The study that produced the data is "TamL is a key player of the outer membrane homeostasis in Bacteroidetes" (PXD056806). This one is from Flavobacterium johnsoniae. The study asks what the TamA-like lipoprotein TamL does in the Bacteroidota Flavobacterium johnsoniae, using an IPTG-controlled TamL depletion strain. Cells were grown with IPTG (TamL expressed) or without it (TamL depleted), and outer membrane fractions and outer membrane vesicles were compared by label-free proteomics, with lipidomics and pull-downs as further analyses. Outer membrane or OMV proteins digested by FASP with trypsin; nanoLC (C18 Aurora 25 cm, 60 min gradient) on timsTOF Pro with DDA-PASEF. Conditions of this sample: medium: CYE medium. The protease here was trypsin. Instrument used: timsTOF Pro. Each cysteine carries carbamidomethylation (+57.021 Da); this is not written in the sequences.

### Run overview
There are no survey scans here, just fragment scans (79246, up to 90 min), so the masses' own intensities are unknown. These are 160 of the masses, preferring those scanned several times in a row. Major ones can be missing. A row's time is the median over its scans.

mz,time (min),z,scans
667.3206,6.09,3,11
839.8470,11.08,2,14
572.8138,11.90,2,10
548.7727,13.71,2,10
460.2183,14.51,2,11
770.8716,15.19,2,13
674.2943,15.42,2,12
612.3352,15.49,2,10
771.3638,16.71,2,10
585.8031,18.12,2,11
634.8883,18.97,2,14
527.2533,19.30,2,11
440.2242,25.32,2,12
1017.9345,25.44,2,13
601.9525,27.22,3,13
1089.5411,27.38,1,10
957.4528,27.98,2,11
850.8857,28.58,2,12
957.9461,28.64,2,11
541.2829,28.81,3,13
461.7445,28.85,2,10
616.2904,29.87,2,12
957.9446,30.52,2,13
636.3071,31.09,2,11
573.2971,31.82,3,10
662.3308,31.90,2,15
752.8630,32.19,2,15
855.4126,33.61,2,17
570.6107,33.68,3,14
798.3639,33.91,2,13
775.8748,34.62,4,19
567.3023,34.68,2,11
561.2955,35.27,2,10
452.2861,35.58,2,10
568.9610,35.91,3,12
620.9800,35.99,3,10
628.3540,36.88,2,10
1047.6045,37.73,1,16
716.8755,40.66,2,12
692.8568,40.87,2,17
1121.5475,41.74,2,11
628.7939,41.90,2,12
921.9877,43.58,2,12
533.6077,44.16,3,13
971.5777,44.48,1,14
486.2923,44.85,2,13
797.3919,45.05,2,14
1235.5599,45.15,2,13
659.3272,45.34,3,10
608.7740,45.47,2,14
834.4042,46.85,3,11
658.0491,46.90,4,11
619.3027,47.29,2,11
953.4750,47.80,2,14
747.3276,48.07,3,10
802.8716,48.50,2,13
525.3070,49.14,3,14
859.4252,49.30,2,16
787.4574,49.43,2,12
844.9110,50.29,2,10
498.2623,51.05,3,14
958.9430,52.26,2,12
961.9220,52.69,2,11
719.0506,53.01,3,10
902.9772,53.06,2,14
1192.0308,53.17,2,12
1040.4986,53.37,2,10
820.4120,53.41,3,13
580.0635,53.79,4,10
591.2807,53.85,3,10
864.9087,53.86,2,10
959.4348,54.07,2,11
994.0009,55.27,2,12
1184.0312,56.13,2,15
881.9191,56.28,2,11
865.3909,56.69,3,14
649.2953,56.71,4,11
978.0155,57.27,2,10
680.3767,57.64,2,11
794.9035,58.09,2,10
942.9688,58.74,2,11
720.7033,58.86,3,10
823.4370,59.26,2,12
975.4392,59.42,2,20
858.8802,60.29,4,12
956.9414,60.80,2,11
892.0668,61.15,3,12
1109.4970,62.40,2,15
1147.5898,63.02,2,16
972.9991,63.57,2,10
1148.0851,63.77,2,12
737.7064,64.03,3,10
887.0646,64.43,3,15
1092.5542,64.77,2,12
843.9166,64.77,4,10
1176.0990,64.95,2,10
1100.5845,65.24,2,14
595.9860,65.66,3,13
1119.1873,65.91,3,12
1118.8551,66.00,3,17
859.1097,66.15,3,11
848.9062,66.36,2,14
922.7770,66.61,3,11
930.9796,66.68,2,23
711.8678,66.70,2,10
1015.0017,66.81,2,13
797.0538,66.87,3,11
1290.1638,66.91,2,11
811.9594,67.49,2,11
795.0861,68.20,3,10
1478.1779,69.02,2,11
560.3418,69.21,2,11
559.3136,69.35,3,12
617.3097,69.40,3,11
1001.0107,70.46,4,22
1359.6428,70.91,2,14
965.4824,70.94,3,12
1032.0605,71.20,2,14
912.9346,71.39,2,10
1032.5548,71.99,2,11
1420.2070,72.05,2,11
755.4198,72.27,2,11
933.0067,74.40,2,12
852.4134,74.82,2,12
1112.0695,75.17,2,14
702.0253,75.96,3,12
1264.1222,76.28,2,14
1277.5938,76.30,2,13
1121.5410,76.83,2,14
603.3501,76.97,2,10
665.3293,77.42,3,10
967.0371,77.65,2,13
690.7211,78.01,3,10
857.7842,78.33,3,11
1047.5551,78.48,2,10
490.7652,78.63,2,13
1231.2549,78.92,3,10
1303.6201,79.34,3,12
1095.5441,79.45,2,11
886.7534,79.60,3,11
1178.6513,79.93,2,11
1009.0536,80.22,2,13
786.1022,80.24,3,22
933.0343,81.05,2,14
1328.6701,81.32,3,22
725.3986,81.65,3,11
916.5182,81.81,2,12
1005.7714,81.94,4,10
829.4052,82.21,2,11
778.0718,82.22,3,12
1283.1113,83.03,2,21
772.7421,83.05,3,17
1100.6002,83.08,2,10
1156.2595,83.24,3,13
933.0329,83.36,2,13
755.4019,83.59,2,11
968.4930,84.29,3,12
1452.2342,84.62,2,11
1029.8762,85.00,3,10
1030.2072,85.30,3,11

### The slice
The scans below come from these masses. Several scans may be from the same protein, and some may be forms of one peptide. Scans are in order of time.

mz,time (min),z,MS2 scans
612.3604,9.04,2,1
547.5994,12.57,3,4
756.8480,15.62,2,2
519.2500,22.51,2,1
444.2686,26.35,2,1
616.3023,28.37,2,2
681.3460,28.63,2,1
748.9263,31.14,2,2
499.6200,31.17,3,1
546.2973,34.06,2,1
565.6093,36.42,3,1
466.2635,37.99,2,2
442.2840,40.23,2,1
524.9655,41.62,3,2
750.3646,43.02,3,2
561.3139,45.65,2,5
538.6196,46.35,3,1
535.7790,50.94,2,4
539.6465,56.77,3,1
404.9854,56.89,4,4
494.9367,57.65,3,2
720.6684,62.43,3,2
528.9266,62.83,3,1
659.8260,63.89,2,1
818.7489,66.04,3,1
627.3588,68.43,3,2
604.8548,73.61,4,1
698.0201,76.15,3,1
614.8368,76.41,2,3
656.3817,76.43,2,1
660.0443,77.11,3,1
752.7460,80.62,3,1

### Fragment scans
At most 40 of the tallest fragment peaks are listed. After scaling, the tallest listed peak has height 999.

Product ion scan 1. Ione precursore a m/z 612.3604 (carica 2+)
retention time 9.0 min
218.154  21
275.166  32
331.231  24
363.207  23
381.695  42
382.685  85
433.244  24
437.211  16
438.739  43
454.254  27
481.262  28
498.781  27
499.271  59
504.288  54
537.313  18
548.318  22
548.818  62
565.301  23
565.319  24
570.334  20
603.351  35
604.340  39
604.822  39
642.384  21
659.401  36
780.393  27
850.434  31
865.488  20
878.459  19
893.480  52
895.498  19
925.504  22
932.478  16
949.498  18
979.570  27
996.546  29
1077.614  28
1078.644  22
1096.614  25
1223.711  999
Explained peaks:
ion	m/z
y2	218.154
y3	331.231
y6	659.401
y8	925.504
y9	996.546
y9²⁺	498.781
y10²⁺	548.318
b5	565.301
b7	780.393
b8	893.480
b10	1077.614
y6-NH3	642.384
y8-H2O²⁺	454.254
b7-H2O²⁺	381.695
b8-NH3²⁺	438.739
a5	537.313
a8	865.488
prec-H2O²⁺	603.351
prec	1223.711
internal VAEH	437.211
Plausible peptides:
1. KVAEHSQIIAK | 99%

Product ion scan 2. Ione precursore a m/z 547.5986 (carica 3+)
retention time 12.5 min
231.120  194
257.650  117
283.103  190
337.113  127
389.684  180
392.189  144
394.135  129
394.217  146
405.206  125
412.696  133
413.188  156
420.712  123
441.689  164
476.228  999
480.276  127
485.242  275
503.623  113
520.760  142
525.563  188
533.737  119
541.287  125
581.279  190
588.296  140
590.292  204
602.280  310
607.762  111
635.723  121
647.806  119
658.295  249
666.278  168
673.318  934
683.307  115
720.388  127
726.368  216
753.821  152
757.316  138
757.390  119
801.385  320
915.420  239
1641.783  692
Explained peaks:
ion	m/z
y4	602.280
y5	673.318
y6	801.385
y7	915.420
b3	394.217
b4	541.287
b6	726.368
b7²⁺	420.712
y6-H2O²⁺	392.189
b5-NH3	581.279
b8-NH3²⁺	476.228
Plausible peptides:
1. KHQFGQNQAYYEK | 99%

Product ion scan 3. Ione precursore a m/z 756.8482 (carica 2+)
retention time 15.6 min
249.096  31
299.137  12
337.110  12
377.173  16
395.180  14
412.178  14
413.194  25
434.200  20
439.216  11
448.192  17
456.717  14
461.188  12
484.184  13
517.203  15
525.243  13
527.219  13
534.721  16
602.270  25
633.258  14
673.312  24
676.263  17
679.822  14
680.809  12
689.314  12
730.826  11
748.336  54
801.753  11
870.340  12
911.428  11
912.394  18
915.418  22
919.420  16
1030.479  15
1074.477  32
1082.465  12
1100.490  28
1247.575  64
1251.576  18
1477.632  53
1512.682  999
Compared with scan 2, this peptide measures about 128.09 Da lighter. Shared peaks include that scan's y4, y5 and y7. Moved by the same mass: scan 2's b4 to 413.194 (b3 here).
Explained peaks:
ion	m/z
y3	439.216
y4	602.270
y5	673.312
y7	915.418
y9	1100.490
y10	1247.575
b3	413.194
b8	911.428
b9	1074.477
b2-NH3	249.096
b3-H2O	395.180
b7-NH3²⁺	412.178
prec-NH3²⁺	748.336
prec	1512.682
Plausible peptides:
1. HQFGQNQAYYEK | 99%

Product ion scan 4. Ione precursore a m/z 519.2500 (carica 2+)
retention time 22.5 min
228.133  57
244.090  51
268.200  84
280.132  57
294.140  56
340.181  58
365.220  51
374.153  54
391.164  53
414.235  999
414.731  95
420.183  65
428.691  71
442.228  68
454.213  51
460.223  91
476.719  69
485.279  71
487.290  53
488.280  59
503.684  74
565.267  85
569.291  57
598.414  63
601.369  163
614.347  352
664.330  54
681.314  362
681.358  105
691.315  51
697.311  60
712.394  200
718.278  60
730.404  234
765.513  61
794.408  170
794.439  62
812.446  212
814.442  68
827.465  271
Explained peaks:
ion	m/z
y3	365.220
y6	681.314
y7	794.408
b2	244.090
Plausible peptides:
1. ENIDSNFAK | 90%

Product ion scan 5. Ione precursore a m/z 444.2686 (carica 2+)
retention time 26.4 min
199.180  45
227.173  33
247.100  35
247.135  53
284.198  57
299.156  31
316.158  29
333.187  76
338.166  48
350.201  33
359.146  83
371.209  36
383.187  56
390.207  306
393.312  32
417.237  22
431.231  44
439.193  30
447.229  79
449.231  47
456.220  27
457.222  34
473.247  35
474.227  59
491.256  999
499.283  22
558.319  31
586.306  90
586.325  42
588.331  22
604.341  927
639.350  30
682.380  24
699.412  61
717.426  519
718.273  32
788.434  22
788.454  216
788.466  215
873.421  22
Explained peaks:
ion	m/z
y3	333.187
y4	390.207
y5	491.256
y6	604.341
y7	717.426
y8	788.466
b3	284.198
y3-NH3	316.158
y5-H2O	473.247
y5-NH3	474.227
y6-H2O	586.325
y7-H2O	699.412
Plausible peptides:
1. VAIITGASR | 99%

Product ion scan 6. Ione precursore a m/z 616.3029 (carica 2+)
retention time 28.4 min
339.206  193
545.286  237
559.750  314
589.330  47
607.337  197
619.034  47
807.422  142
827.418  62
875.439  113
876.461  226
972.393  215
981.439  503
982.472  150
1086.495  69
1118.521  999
Explained peaks:
ion	m/z
y8	981.439
y9	1118.521
y9²⁺	559.750
b8	972.393
Plausible peptides:
1. LHYNDVDDLK | 90%

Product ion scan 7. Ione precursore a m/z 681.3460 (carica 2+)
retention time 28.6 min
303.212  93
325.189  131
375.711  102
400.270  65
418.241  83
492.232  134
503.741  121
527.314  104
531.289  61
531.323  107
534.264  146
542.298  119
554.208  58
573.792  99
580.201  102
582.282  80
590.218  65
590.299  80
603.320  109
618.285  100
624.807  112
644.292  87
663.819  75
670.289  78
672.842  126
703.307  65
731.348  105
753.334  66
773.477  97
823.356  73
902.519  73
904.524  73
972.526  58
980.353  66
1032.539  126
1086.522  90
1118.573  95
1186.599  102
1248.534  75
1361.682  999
Explained peaks:
ion	m/z
y2	303.212
y3	418.241
y4	531.323
y8	1032.539
y9²⁺	573.792
b6	590.218
b7	703.307
y10-NH3	1186.599
prec-NH3²⁺	672.842
prec	1361.682
Plausible peptides:
1. GTGNMELQLDRK | 99%

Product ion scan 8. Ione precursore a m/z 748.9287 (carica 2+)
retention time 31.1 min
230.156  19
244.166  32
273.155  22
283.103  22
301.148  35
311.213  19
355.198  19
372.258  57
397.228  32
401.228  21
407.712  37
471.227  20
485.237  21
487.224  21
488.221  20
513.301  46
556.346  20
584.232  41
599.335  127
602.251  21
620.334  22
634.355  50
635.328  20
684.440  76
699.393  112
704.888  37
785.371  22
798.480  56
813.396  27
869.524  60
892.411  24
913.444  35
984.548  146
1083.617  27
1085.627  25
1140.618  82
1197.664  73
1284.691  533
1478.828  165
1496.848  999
Explained peaks:
ion	m/z
y2	244.166
y3	372.258
y6	684.440
y7	798.480
y8	869.524
y9	984.548
y10	1083.617
y11	1140.618
y12	1197.664
y12²⁺	599.335
y13	1284.691
y14²⁺	699.393
b6	513.301
b9	813.396
prec	1496.848
internal SGGV	301.148
Plausible peptides:
1. VLSGGVDANALQKPK | 99%

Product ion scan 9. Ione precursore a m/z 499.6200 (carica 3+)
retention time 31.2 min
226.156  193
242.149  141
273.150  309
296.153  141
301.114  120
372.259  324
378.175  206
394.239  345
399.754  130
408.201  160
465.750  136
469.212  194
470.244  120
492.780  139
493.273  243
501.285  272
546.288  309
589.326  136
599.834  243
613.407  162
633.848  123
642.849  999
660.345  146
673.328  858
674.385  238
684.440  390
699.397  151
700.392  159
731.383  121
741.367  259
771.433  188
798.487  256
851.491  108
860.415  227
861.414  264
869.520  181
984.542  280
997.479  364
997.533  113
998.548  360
The same neutral mass as scan 8, at another charge and at about the same time. Shared peaks include scan 8's y3, y6, y7, y8, y9 and y14²⁺.
Explained peaks:
ion	m/z
y3	372.259
y5	613.407
y6	684.440
y7	798.487
y8	869.520
y9	984.542
y9²⁺	492.780
y13²⁺	642.849
y14²⁺	699.397
b11	997.533
y2-H2O	226.156
y4-NH3²⁺	242.149
y13-H2O²⁺	633.848
internal DAN	301.114
Plausible peptides:
1. VLSGGVDANALQKPK | 99%

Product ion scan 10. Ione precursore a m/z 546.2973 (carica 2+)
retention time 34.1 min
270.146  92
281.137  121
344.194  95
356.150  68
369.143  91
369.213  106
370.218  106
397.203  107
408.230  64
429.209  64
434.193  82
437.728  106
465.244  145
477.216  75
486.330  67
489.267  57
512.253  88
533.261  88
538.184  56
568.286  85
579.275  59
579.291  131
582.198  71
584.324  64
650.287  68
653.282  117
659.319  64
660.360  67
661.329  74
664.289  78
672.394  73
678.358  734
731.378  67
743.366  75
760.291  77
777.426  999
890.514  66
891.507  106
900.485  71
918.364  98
Explained peaks:
ion	m/z
y3	408.230
y4	465.244
y5	579.291
y6	678.358
y7	777.426
y8	890.514
y6-NH3	661.329
b4-NH3	397.203
Plausible peptides:
1. SNIVVNGNFK | 99%

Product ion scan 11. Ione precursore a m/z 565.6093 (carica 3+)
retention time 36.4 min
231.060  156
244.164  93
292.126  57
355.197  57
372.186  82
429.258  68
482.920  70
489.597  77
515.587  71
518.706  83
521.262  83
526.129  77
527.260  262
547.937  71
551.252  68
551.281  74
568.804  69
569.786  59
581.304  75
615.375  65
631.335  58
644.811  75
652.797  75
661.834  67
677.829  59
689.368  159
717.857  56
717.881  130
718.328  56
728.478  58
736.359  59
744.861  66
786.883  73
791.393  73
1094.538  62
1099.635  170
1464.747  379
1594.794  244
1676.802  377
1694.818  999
Explained peaks:
ion	m/z
y2	244.164
y9	1099.635
y11²⁺	689.368
y12	1464.747
y13³⁺	527.260
b2	231.060
y3-H2O	355.197
b11-H2O²⁺	652.797
Plausible peptides:
1. DDSDYKDELLKEPK | 90%

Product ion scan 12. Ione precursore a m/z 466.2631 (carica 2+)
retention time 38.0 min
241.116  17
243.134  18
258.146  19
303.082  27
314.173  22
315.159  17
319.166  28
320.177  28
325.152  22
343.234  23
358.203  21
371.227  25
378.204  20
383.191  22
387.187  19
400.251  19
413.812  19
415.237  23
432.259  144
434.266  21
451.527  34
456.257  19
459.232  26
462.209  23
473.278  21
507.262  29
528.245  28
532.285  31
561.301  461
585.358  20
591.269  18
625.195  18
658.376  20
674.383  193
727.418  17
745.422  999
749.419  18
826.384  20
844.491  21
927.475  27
Explained peaks:
ion	m/z
y4	432.259
y5	561.301
y6	674.383
y7	745.422
y8	844.491
b3	258.146
b4	371.227
y4-NH3	415.237
y7-H2O	727.418
a4	343.234
internal LE	243.134
internal ALE	314.173
internal ELGS	387.187
Plausible peptides:
1. SVALELGSR | 99%

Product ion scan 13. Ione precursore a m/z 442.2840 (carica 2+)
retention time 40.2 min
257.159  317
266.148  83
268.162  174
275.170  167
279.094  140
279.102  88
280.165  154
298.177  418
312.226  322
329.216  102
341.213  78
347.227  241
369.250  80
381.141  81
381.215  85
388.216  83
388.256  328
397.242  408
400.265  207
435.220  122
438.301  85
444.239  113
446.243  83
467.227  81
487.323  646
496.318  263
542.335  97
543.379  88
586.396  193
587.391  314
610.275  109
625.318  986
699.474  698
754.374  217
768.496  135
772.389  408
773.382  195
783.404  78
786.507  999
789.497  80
Explained peaks:
ion	m/z
y2	275.170
y3	388.256
y4	487.323
y5	586.396
y6	699.474
y7	786.507
b3	298.177
b4	397.242
b5	496.318
y2-H2O	257.159
y7-H2O	768.496
b3-H2O	280.165
a4	369.250
internal IVV	312.226
Plausible peptides:
1. PSIVVIQK | 99%

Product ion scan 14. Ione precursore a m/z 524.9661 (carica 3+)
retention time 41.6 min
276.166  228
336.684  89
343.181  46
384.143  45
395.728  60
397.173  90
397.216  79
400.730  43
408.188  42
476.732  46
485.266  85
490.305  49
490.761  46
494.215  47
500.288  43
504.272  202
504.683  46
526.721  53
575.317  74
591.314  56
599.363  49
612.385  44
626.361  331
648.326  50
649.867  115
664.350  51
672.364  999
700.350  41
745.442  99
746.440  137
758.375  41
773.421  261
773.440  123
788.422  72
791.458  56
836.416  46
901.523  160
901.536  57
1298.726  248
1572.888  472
Explained peaks:
ion	m/z
y2	276.166
y4	504.272
y5	575.317
y6	672.364
y6²⁺	336.684
y7²⁺	400.730
b5	626.361
b6	773.440
b7	901.523
prec	1572.888
Plausible peptides:
1. QRVEIFKPAIDTR | 99%

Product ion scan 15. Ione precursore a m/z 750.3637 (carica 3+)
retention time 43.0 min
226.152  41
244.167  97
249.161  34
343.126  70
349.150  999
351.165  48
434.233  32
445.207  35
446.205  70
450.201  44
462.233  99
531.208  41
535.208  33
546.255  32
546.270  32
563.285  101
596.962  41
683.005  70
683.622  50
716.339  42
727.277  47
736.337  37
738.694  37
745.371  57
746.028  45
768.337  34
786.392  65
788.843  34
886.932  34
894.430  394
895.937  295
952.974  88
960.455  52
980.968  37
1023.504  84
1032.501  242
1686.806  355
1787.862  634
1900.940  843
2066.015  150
Explained peaks:
ion	m/z
y2	244.167
y14²⁺	786.392
y15	1686.806
y16	1787.862
y16²⁺	894.430
y17	1900.940
y18²⁺	1032.501
b3	349.150
b4	462.233
b5	563.285
y18-H2O²⁺	1023.504
b4-NH3	445.207
b5-NH3	546.255
Plausible peptides:
1. NAYITN[Deamidated]GNFSVVDENKHTPK | 85%
2. other | 15%

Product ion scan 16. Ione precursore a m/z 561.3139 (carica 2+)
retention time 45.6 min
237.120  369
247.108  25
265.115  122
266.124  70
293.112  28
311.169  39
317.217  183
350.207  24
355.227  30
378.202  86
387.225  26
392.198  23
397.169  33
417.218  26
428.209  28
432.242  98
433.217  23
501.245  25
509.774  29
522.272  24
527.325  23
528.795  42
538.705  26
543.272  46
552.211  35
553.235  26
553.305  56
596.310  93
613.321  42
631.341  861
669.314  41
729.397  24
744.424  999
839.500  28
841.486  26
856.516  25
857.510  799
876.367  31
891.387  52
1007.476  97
Explained peaks: nothing assigned
Plausible peptides: none found

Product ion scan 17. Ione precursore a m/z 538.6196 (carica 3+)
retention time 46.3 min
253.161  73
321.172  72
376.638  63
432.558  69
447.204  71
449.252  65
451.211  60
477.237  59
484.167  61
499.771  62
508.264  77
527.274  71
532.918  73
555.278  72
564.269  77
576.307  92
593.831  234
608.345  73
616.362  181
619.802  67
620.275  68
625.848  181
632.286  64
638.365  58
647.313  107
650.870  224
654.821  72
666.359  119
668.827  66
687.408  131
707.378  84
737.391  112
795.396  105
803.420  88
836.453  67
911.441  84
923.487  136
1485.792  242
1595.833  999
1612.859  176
Explained peaks:
ion	m/z
y5	616.362
y6	687.408
y10²⁺	593.831
y13	1485.792
b6-NH3	666.359
b7-NH3	795.396
b12-H2O²⁺	668.827
Plausible peptides:
1. QGEIRVEDAQEVLK | 90%

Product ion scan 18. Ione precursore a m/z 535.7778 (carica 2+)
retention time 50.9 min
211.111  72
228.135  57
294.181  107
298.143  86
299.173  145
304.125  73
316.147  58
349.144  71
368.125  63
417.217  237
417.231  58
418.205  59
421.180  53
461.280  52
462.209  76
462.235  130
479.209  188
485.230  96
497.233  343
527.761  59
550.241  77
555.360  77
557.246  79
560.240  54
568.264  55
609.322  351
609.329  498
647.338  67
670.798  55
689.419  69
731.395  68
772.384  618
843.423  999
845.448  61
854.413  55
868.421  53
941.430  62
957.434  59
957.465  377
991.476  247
Explained peaks:
ion	m/z
y2	294.181
y5	609.322
y6	772.384
y7	843.423
y8	957.465
b2	228.135
b3	299.173
b4	462.235
y4-NH3	479.209
b2-NH3	211.111
Plausible peptides:
1. LNAYISDFK | 99%

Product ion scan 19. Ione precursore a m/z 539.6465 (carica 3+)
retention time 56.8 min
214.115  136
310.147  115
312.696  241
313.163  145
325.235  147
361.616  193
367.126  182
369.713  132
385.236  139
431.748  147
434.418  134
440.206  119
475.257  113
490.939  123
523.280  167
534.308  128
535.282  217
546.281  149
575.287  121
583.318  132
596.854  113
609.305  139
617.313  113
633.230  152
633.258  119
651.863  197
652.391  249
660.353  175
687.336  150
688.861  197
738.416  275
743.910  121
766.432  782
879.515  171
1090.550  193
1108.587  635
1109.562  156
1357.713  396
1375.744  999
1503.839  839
Explained peaks:
ion	m/z
y5	652.391
y6	766.432
y7	879.515
y9	1108.587
y12	1375.744
y13	1503.839
b7	738.416
b7²⁺	369.713
y7-NH3²⁺	431.748
y9-NH3²⁺	546.281
y13-NH3²⁺	743.910
Plausible peptides:
1. IKGPLNDLNLNHLR | 90%

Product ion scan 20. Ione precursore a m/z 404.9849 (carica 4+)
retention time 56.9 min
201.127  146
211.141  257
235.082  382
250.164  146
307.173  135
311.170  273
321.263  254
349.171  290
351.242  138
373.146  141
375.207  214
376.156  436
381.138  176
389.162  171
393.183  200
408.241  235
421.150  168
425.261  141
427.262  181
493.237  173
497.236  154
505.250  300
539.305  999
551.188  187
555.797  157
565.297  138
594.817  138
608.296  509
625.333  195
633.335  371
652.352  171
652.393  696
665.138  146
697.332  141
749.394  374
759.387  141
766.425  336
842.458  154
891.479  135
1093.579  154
Explained peaks:
ion	m/z
y3	425.261
y4	539.305
y5	652.393
y6	766.425
y3-NH3	408.241
y6-NH3	749.394
y6-NH3²⁺	375.207
Plausible peptides:
1. IKGPLNDLNLNHLR | 90%

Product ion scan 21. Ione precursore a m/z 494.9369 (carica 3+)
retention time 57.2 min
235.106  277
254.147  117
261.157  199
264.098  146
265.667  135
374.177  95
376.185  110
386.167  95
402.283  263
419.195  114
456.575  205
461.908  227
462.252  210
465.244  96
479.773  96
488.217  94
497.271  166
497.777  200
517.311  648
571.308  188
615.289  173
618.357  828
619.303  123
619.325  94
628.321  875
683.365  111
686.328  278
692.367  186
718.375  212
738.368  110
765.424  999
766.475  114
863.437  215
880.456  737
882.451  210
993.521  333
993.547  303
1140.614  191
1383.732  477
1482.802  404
Explained peaks:
ion	m/z
y3	402.283
y4	517.311
y5	618.357
y6	765.424
y7	880.456
y8	993.547
y8²⁺	497.271
y9	1140.614
y10²⁺	628.321
y11	1383.732
y11²⁺	692.367
b6	718.375
y7-NH3	863.437
y10-H2O²⁺	619.325
y11-H2O²⁺	683.365
prec	1482.802
internal DFL	376.185
y8²⁺+i	497.777
Plausible peptides:
1. VKDFLDFTDKVR | 99%

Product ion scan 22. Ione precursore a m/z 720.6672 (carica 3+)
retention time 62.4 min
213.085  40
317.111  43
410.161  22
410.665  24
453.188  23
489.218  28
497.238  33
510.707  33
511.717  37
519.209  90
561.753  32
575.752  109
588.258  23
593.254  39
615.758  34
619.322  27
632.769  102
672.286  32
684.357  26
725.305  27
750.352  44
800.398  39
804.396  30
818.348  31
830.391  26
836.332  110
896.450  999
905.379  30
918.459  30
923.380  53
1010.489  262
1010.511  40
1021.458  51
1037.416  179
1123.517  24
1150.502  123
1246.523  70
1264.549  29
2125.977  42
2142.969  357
Explained peaks:
ion	m/z
y7	896.450
y8	1010.489
y10²⁺	619.322
b5	593.254
b7	836.332
b8	923.380
b9	1037.416
b9²⁺	519.209
b10	1150.502
b10²⁺	575.752
b11	1264.549
b11²⁺	632.769
y8-NH3²⁺	497.238
b7-NH3²⁺	410.161
b8-H2O	905.379
b8-H2O²⁺	453.188
b9-NH3²⁺	510.707
b11-H2O	1246.523
b12-H2O²⁺	672.286
internal PD	213.085
internal DSN	317.111
Plausible peptides:
1. KSDDFQDSNLNPDYLNFK | 90%

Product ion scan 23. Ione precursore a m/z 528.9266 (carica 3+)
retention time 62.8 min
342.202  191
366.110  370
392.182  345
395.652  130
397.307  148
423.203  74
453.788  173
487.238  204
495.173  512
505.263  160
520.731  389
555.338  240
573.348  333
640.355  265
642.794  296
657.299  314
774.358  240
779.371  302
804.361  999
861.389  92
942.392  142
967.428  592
Explained peaks:
ion	m/z
y6	657.299
y7	804.361
y8	967.428
b3	392.182
b4	505.263
internal DLI	342.202
Plausible peptides:
1. IYDLIYFDGNHSK | 90%

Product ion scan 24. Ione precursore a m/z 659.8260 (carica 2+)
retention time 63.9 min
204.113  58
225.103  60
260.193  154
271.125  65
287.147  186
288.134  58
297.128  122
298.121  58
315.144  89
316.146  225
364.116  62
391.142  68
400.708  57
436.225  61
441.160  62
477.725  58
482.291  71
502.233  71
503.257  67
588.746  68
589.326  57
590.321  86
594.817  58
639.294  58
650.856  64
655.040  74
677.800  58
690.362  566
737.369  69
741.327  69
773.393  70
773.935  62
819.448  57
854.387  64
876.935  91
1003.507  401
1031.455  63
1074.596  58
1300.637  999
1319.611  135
Explained peaks: nothing assigned
Plausible peptides: unassigned

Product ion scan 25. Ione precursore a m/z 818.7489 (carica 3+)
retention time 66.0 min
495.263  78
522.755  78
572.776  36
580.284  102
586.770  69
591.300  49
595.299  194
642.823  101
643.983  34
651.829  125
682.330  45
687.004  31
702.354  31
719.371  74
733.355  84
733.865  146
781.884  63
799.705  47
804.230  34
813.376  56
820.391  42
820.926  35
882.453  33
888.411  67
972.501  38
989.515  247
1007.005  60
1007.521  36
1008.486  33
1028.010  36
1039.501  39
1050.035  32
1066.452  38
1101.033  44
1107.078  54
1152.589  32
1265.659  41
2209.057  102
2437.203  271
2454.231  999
Explained peaks:
ion	m/z
y5	591.300
y9	989.515
y9²⁺	495.263
y10	1152.589
y11	1265.659
y18²⁺	1050.035
b5	580.284
b10²⁺	595.299
b11²⁺	651.829
b12²⁺	733.355
b13²⁺	781.884
b19	2209.057
y9-NH3	972.501
b8-NH3	888.411
b10-NH3²⁺	586.770
b11-H2O²⁺	642.823
prec	2454.231
Plausible peptides:
1. QNLSHPDLHFIYPTVTTEDVK | 45%
2. QNISHPDLHFIYPTVTTEDVK | 45%

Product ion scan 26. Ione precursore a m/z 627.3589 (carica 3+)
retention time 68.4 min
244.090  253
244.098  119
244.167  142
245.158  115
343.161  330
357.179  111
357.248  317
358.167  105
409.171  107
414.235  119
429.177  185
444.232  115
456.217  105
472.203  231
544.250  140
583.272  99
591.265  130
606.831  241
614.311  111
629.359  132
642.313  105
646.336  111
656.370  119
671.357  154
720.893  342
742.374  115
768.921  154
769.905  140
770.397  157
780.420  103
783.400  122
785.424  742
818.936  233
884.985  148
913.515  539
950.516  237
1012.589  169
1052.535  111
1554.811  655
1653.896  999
Explained peaks:
ion	m/z
y2	244.167
y3	357.248
y7	785.424
y8	913.515
y9	1012.589
y11²⁺	606.831
y12²⁺	656.370
y13²⁺	720.893
y14	1554.811
y15	1653.896
y14-H2O²⁺	768.921
y15-NH3²⁺	818.936
b7-NH3	780.420
b9-NH3	950.516
internal VNE	343.161
internal PMAE	429.177
internal NEVE	472.203
Plausible peptides:
1. LIVNEVEAVKPMAELPK | 99%

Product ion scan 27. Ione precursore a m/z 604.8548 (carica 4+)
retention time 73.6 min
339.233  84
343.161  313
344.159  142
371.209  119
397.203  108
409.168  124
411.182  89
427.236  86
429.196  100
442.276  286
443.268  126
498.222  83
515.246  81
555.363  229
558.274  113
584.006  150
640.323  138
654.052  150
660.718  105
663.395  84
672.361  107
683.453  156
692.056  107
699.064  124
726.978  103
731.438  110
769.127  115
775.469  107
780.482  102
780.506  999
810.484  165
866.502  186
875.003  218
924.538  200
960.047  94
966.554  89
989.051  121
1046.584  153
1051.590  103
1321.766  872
Relative to scan 26, the neutral mass is about 536.34 Da heavier. Shifted by that mass, divided by the ion's charge: that scan's y2 to 780.506 (y7 here), y7 to 1321.766 (y12 here), y11²⁺ to 875.003 (y16²⁺ here), y12²⁺ to 924.538 (y17²⁺ here), y13²⁺ to 989.051 (y18²⁺ here).
Explained peaks:
ion	m/z
y4	442.276
y5	555.363
y6	683.453
y7	780.506
y12	1321.766
y15²⁺	810.484
y16²⁺	875.003
y17²⁺	924.538
y18²⁺	989.051
internal VNE	343.161
internal EVEA	429.196
Plausible peptides:
1. LIVNEVEAVKPMAELPKLPVAR | 90%

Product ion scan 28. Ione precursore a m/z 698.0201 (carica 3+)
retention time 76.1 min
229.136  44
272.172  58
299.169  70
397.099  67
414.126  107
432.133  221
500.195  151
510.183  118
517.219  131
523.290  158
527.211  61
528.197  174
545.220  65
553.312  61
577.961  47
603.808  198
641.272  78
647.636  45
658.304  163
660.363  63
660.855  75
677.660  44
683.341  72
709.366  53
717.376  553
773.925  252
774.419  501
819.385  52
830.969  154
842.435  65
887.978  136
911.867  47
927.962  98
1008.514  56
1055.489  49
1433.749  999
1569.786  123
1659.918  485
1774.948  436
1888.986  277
Explained peaks:
ion	m/z
y10²⁺	603.808
y11²⁺	660.363
y12	1433.749
y12²⁺	717.376
y13²⁺	773.925
y14	1659.918
y15	1774.948
y15²⁺	887.978
y16	1888.986
b4	432.133
b5	545.220
b6	658.304
b4-H2O	414.126
b5-H2O	527.211
b5-NH3	528.197
b6-NH3	641.272
Plausible peptides:
1. SDNDLINIDLNFISADRR as its M+1 isotope | 90%

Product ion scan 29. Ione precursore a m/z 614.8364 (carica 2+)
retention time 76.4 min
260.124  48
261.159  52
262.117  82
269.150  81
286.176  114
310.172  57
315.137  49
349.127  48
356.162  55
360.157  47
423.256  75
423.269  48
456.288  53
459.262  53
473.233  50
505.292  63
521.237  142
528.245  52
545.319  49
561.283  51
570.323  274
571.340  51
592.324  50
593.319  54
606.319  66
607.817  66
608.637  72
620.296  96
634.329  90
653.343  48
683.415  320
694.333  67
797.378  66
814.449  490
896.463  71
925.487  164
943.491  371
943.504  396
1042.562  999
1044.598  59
Explained peaks:
ion	m/z
y2	310.172
y3	423.256
y4	570.323
y5	683.415
y6	814.449
y7	943.491
y8	1042.562
b3	286.176
y7-H2O	925.487
b5-H2O	528.245
prec-NH3²⁺	606.319
internal IF	261.159
internal VEM	360.157
internal EMIF	521.237
Plausible peptides:
1. SVVEMIFIYK | 99%

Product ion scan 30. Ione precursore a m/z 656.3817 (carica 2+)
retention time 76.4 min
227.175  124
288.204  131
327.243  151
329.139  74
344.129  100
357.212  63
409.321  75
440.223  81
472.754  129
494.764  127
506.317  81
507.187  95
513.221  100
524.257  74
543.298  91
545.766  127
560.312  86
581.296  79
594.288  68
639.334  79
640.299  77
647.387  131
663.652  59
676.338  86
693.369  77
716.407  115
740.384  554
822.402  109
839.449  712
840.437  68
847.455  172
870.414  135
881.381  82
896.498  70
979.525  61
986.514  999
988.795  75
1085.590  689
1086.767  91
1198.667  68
Explained peaks:
ion	m/z
y5	639.334
y6	740.384
y7	839.449
y8	986.514
y9	1085.590
y9²⁺	543.298
y10	1198.667
b2	227.175
Plausible peptides:
1. LLVFVTYDLTK | 99%

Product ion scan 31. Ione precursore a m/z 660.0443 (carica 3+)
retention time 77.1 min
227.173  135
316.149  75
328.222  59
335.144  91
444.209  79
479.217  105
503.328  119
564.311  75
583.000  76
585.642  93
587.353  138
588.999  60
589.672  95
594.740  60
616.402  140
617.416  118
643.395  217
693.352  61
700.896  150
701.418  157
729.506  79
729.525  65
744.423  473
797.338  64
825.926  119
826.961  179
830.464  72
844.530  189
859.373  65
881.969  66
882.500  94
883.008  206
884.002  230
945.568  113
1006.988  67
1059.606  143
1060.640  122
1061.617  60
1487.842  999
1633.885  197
Explained peaks:
ion	m/z
y4	503.328
y5	616.402
y6	729.506
y7	844.530
y8	945.568
y9	1059.606
y11²⁺	643.395
y12²⁺	700.896
y13	1487.842
y13²⁺	744.423
y15²⁺	882.500
b3	328.222
b6	693.352
y14-NH3	1633.885
internal LI	227.173
internal SDL	316.149
internal INTD	444.209
Plausible peptides:
1. TLIYSDLINTDILSIKR | 99%

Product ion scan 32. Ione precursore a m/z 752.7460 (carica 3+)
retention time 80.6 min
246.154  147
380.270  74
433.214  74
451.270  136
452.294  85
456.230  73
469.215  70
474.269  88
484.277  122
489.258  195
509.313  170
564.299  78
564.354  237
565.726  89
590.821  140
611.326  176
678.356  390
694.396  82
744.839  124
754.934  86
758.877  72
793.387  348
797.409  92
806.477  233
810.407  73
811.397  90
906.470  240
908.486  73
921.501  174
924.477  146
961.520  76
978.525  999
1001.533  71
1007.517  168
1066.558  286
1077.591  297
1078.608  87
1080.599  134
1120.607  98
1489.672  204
Explained peaks:
ion	m/z
y3	451.270
y4	564.354
y6	806.477
y7	921.501
y8	978.525
y9	1077.591
b5	452.294
b6	509.313
b10	908.486
b12	1066.558
Plausible peptides:
1. VGVPVGGVNESAIVGDIEILYR | 90%

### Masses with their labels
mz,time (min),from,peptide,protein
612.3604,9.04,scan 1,KVAEHSQIIAK,araA
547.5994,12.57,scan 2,KHQFGQNQAYYEK,Ferric uptake regulation protein (A0A1M5PTG4)
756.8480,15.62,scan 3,HQFGQNQAYYEK,Ferric uptake regulation protein (A0A1M5PTG4)
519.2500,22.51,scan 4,ENIDSNFAK,DNA polymerase-3 subunit delta (A0A1M5RIQ4)
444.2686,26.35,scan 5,VAIITGASR,3-oxoacyl-[acyl-carrier-protein] reductase (A0A1M5SSH6)
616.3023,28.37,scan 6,LHYNDVDDLK,DoxX protein (A0A1M5M9B8)
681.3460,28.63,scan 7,GTGNMELQLDRK,rho
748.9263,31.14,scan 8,VLSGGVDANALQKPK,rho
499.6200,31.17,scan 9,VLSGGVDANALQKPK,rho
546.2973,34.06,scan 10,SNIVVNGNFK,Translocation and assembly module TamB C-terminal domain-containing protein (A5FB26)
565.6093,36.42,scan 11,DDSDYKDELLKEPK,DoxX protein (A0A1M5M9B8)
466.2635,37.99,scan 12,SVALELGSR,3-oxoacyl-[acyl-carrier-protein] reductase (A0A1M5SSH6)
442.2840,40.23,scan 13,PSIVVIQK,DoxX protein (A0A1M5M9B8)
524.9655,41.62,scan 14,QRVEIFKPAIDTR,tdk
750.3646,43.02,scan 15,NAYITN[Deamidated]GNFSVVDENKHTPK,Translocation and assembly module TamB C-terminal domain-containing protein (A5FB26)
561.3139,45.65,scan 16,unassigned,-
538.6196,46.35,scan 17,QGEIRVEDAQEVLK,DNA polymerase-3 subunit delta (A0A1M5RIQ4)
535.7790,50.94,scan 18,LNAYISDFK,Translocation and assembly module TamB C-terminal domain-containing protein (A5FB26)
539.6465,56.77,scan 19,IKGPLNDLNLNHLR,Translocation and assembly module TamB C-terminal domain-containing protein (A5FB26)
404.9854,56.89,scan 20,IKGPLNDLNLNHLR,Translocation and assembly module TamB C-terminal domain-containing protein (A5FB26)
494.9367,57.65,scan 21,VKDFLDFTDKVR,Translocation and assembly module TamB C-terminal domain-containing protein (A5FB26)
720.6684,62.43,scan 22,KSDDFQDSNLNPDYLNFK,Translocation and assembly module TamB C-terminal domain-containing protein (A5FB26)
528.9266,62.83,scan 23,IYDLIYFDGNHSK,O-methyltransferase-like protein (A5F9X0)
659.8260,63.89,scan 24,unassigned,-
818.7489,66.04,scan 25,QNLSHPDLHFIYPTVTTEDVK (I or L uncertain),DNA polymerase-3 subunit delta (A0A1M5RIQ4)
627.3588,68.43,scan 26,LIVNEVEAVKPMAELPK,araA
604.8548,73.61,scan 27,LIVNEVEAVKPMAELPKLPVAR,araA
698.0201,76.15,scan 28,SDNDLINIDLNFISADRR as its M+1 isotope,Translocation and assembly module TamB C-terminal domain-containing protein (A5FB26)
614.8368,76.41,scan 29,SVVEMIFIYK,DoxX protein (A0A1M5M9B8)
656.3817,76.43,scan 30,LLVFVTYDLTK,DoxX protein (A0A1M5M9B8)
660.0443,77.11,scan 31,TLIYSDLINTDILSIKR,Translocation and assembly module TamB C-terminal domain-containing protein (A5FB26)
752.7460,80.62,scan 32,VGVPVGGVNESAIVGDIEILYR,Translocation and assembly module TamB C-terminal domain-containing protein (A5FB26)

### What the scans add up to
- Scans 1, 26 and 27: 3 peptides of L-arabinose isomerase (araA, A5FKW3). These scans cover residues 26-36 and 404-425 of its 502 residues.
- Scans 2 and 3: 2 peptides of Ferric uptake regulation protein (SAMN05444388_10640, A0A1M5PTG4). These scans cover residues 84-96 of its 152 residues.
- Scans 4, 17 and 25: 3 peptides of DNA polymerase-3 subunit delta (SAMN05444388_108164, A0A1M5RIQ4). These scans cover residues 71-91, 128-141 and 223-231 of its 382 residues.
- Scans 5 and 12: 2 peptides of 3-oxoacyl-[acyl-carrier-protein] reductase (SAMN05444388_11097, A0A1M5SSH6). These scans cover residues 8-16 and 169-177 of its 248 residues.
- Scans 6, 11, 13, 29 and 30: 5 peptides of DoxX protein (SAMN05444388_10477, A0A1M5M9B8). These scans cover residues 200-209, 255-279, 342-349 and 356-365 of its 373 residues.
- Scans 7, 8 and 9: 2 peptides of Transcription termination factor Rho (rho, A0A1M5IP70). These scans cover residues 468-482 and 521-532 of its 602 residues.
- Scans 10, 15, 18, 19, 20, 21, 22, 28, 31 and 32: 9 peptides of Translocation and assembly module TamB C-terminal domain-containing protein (Fjoh_4592, A5FB26). These scans cover residues 60-76, 134-153, 160-168, 229-240, 274-287, 452-461, 1316-1333, 1360-1381 and 1442-1459 of its 1494 residues.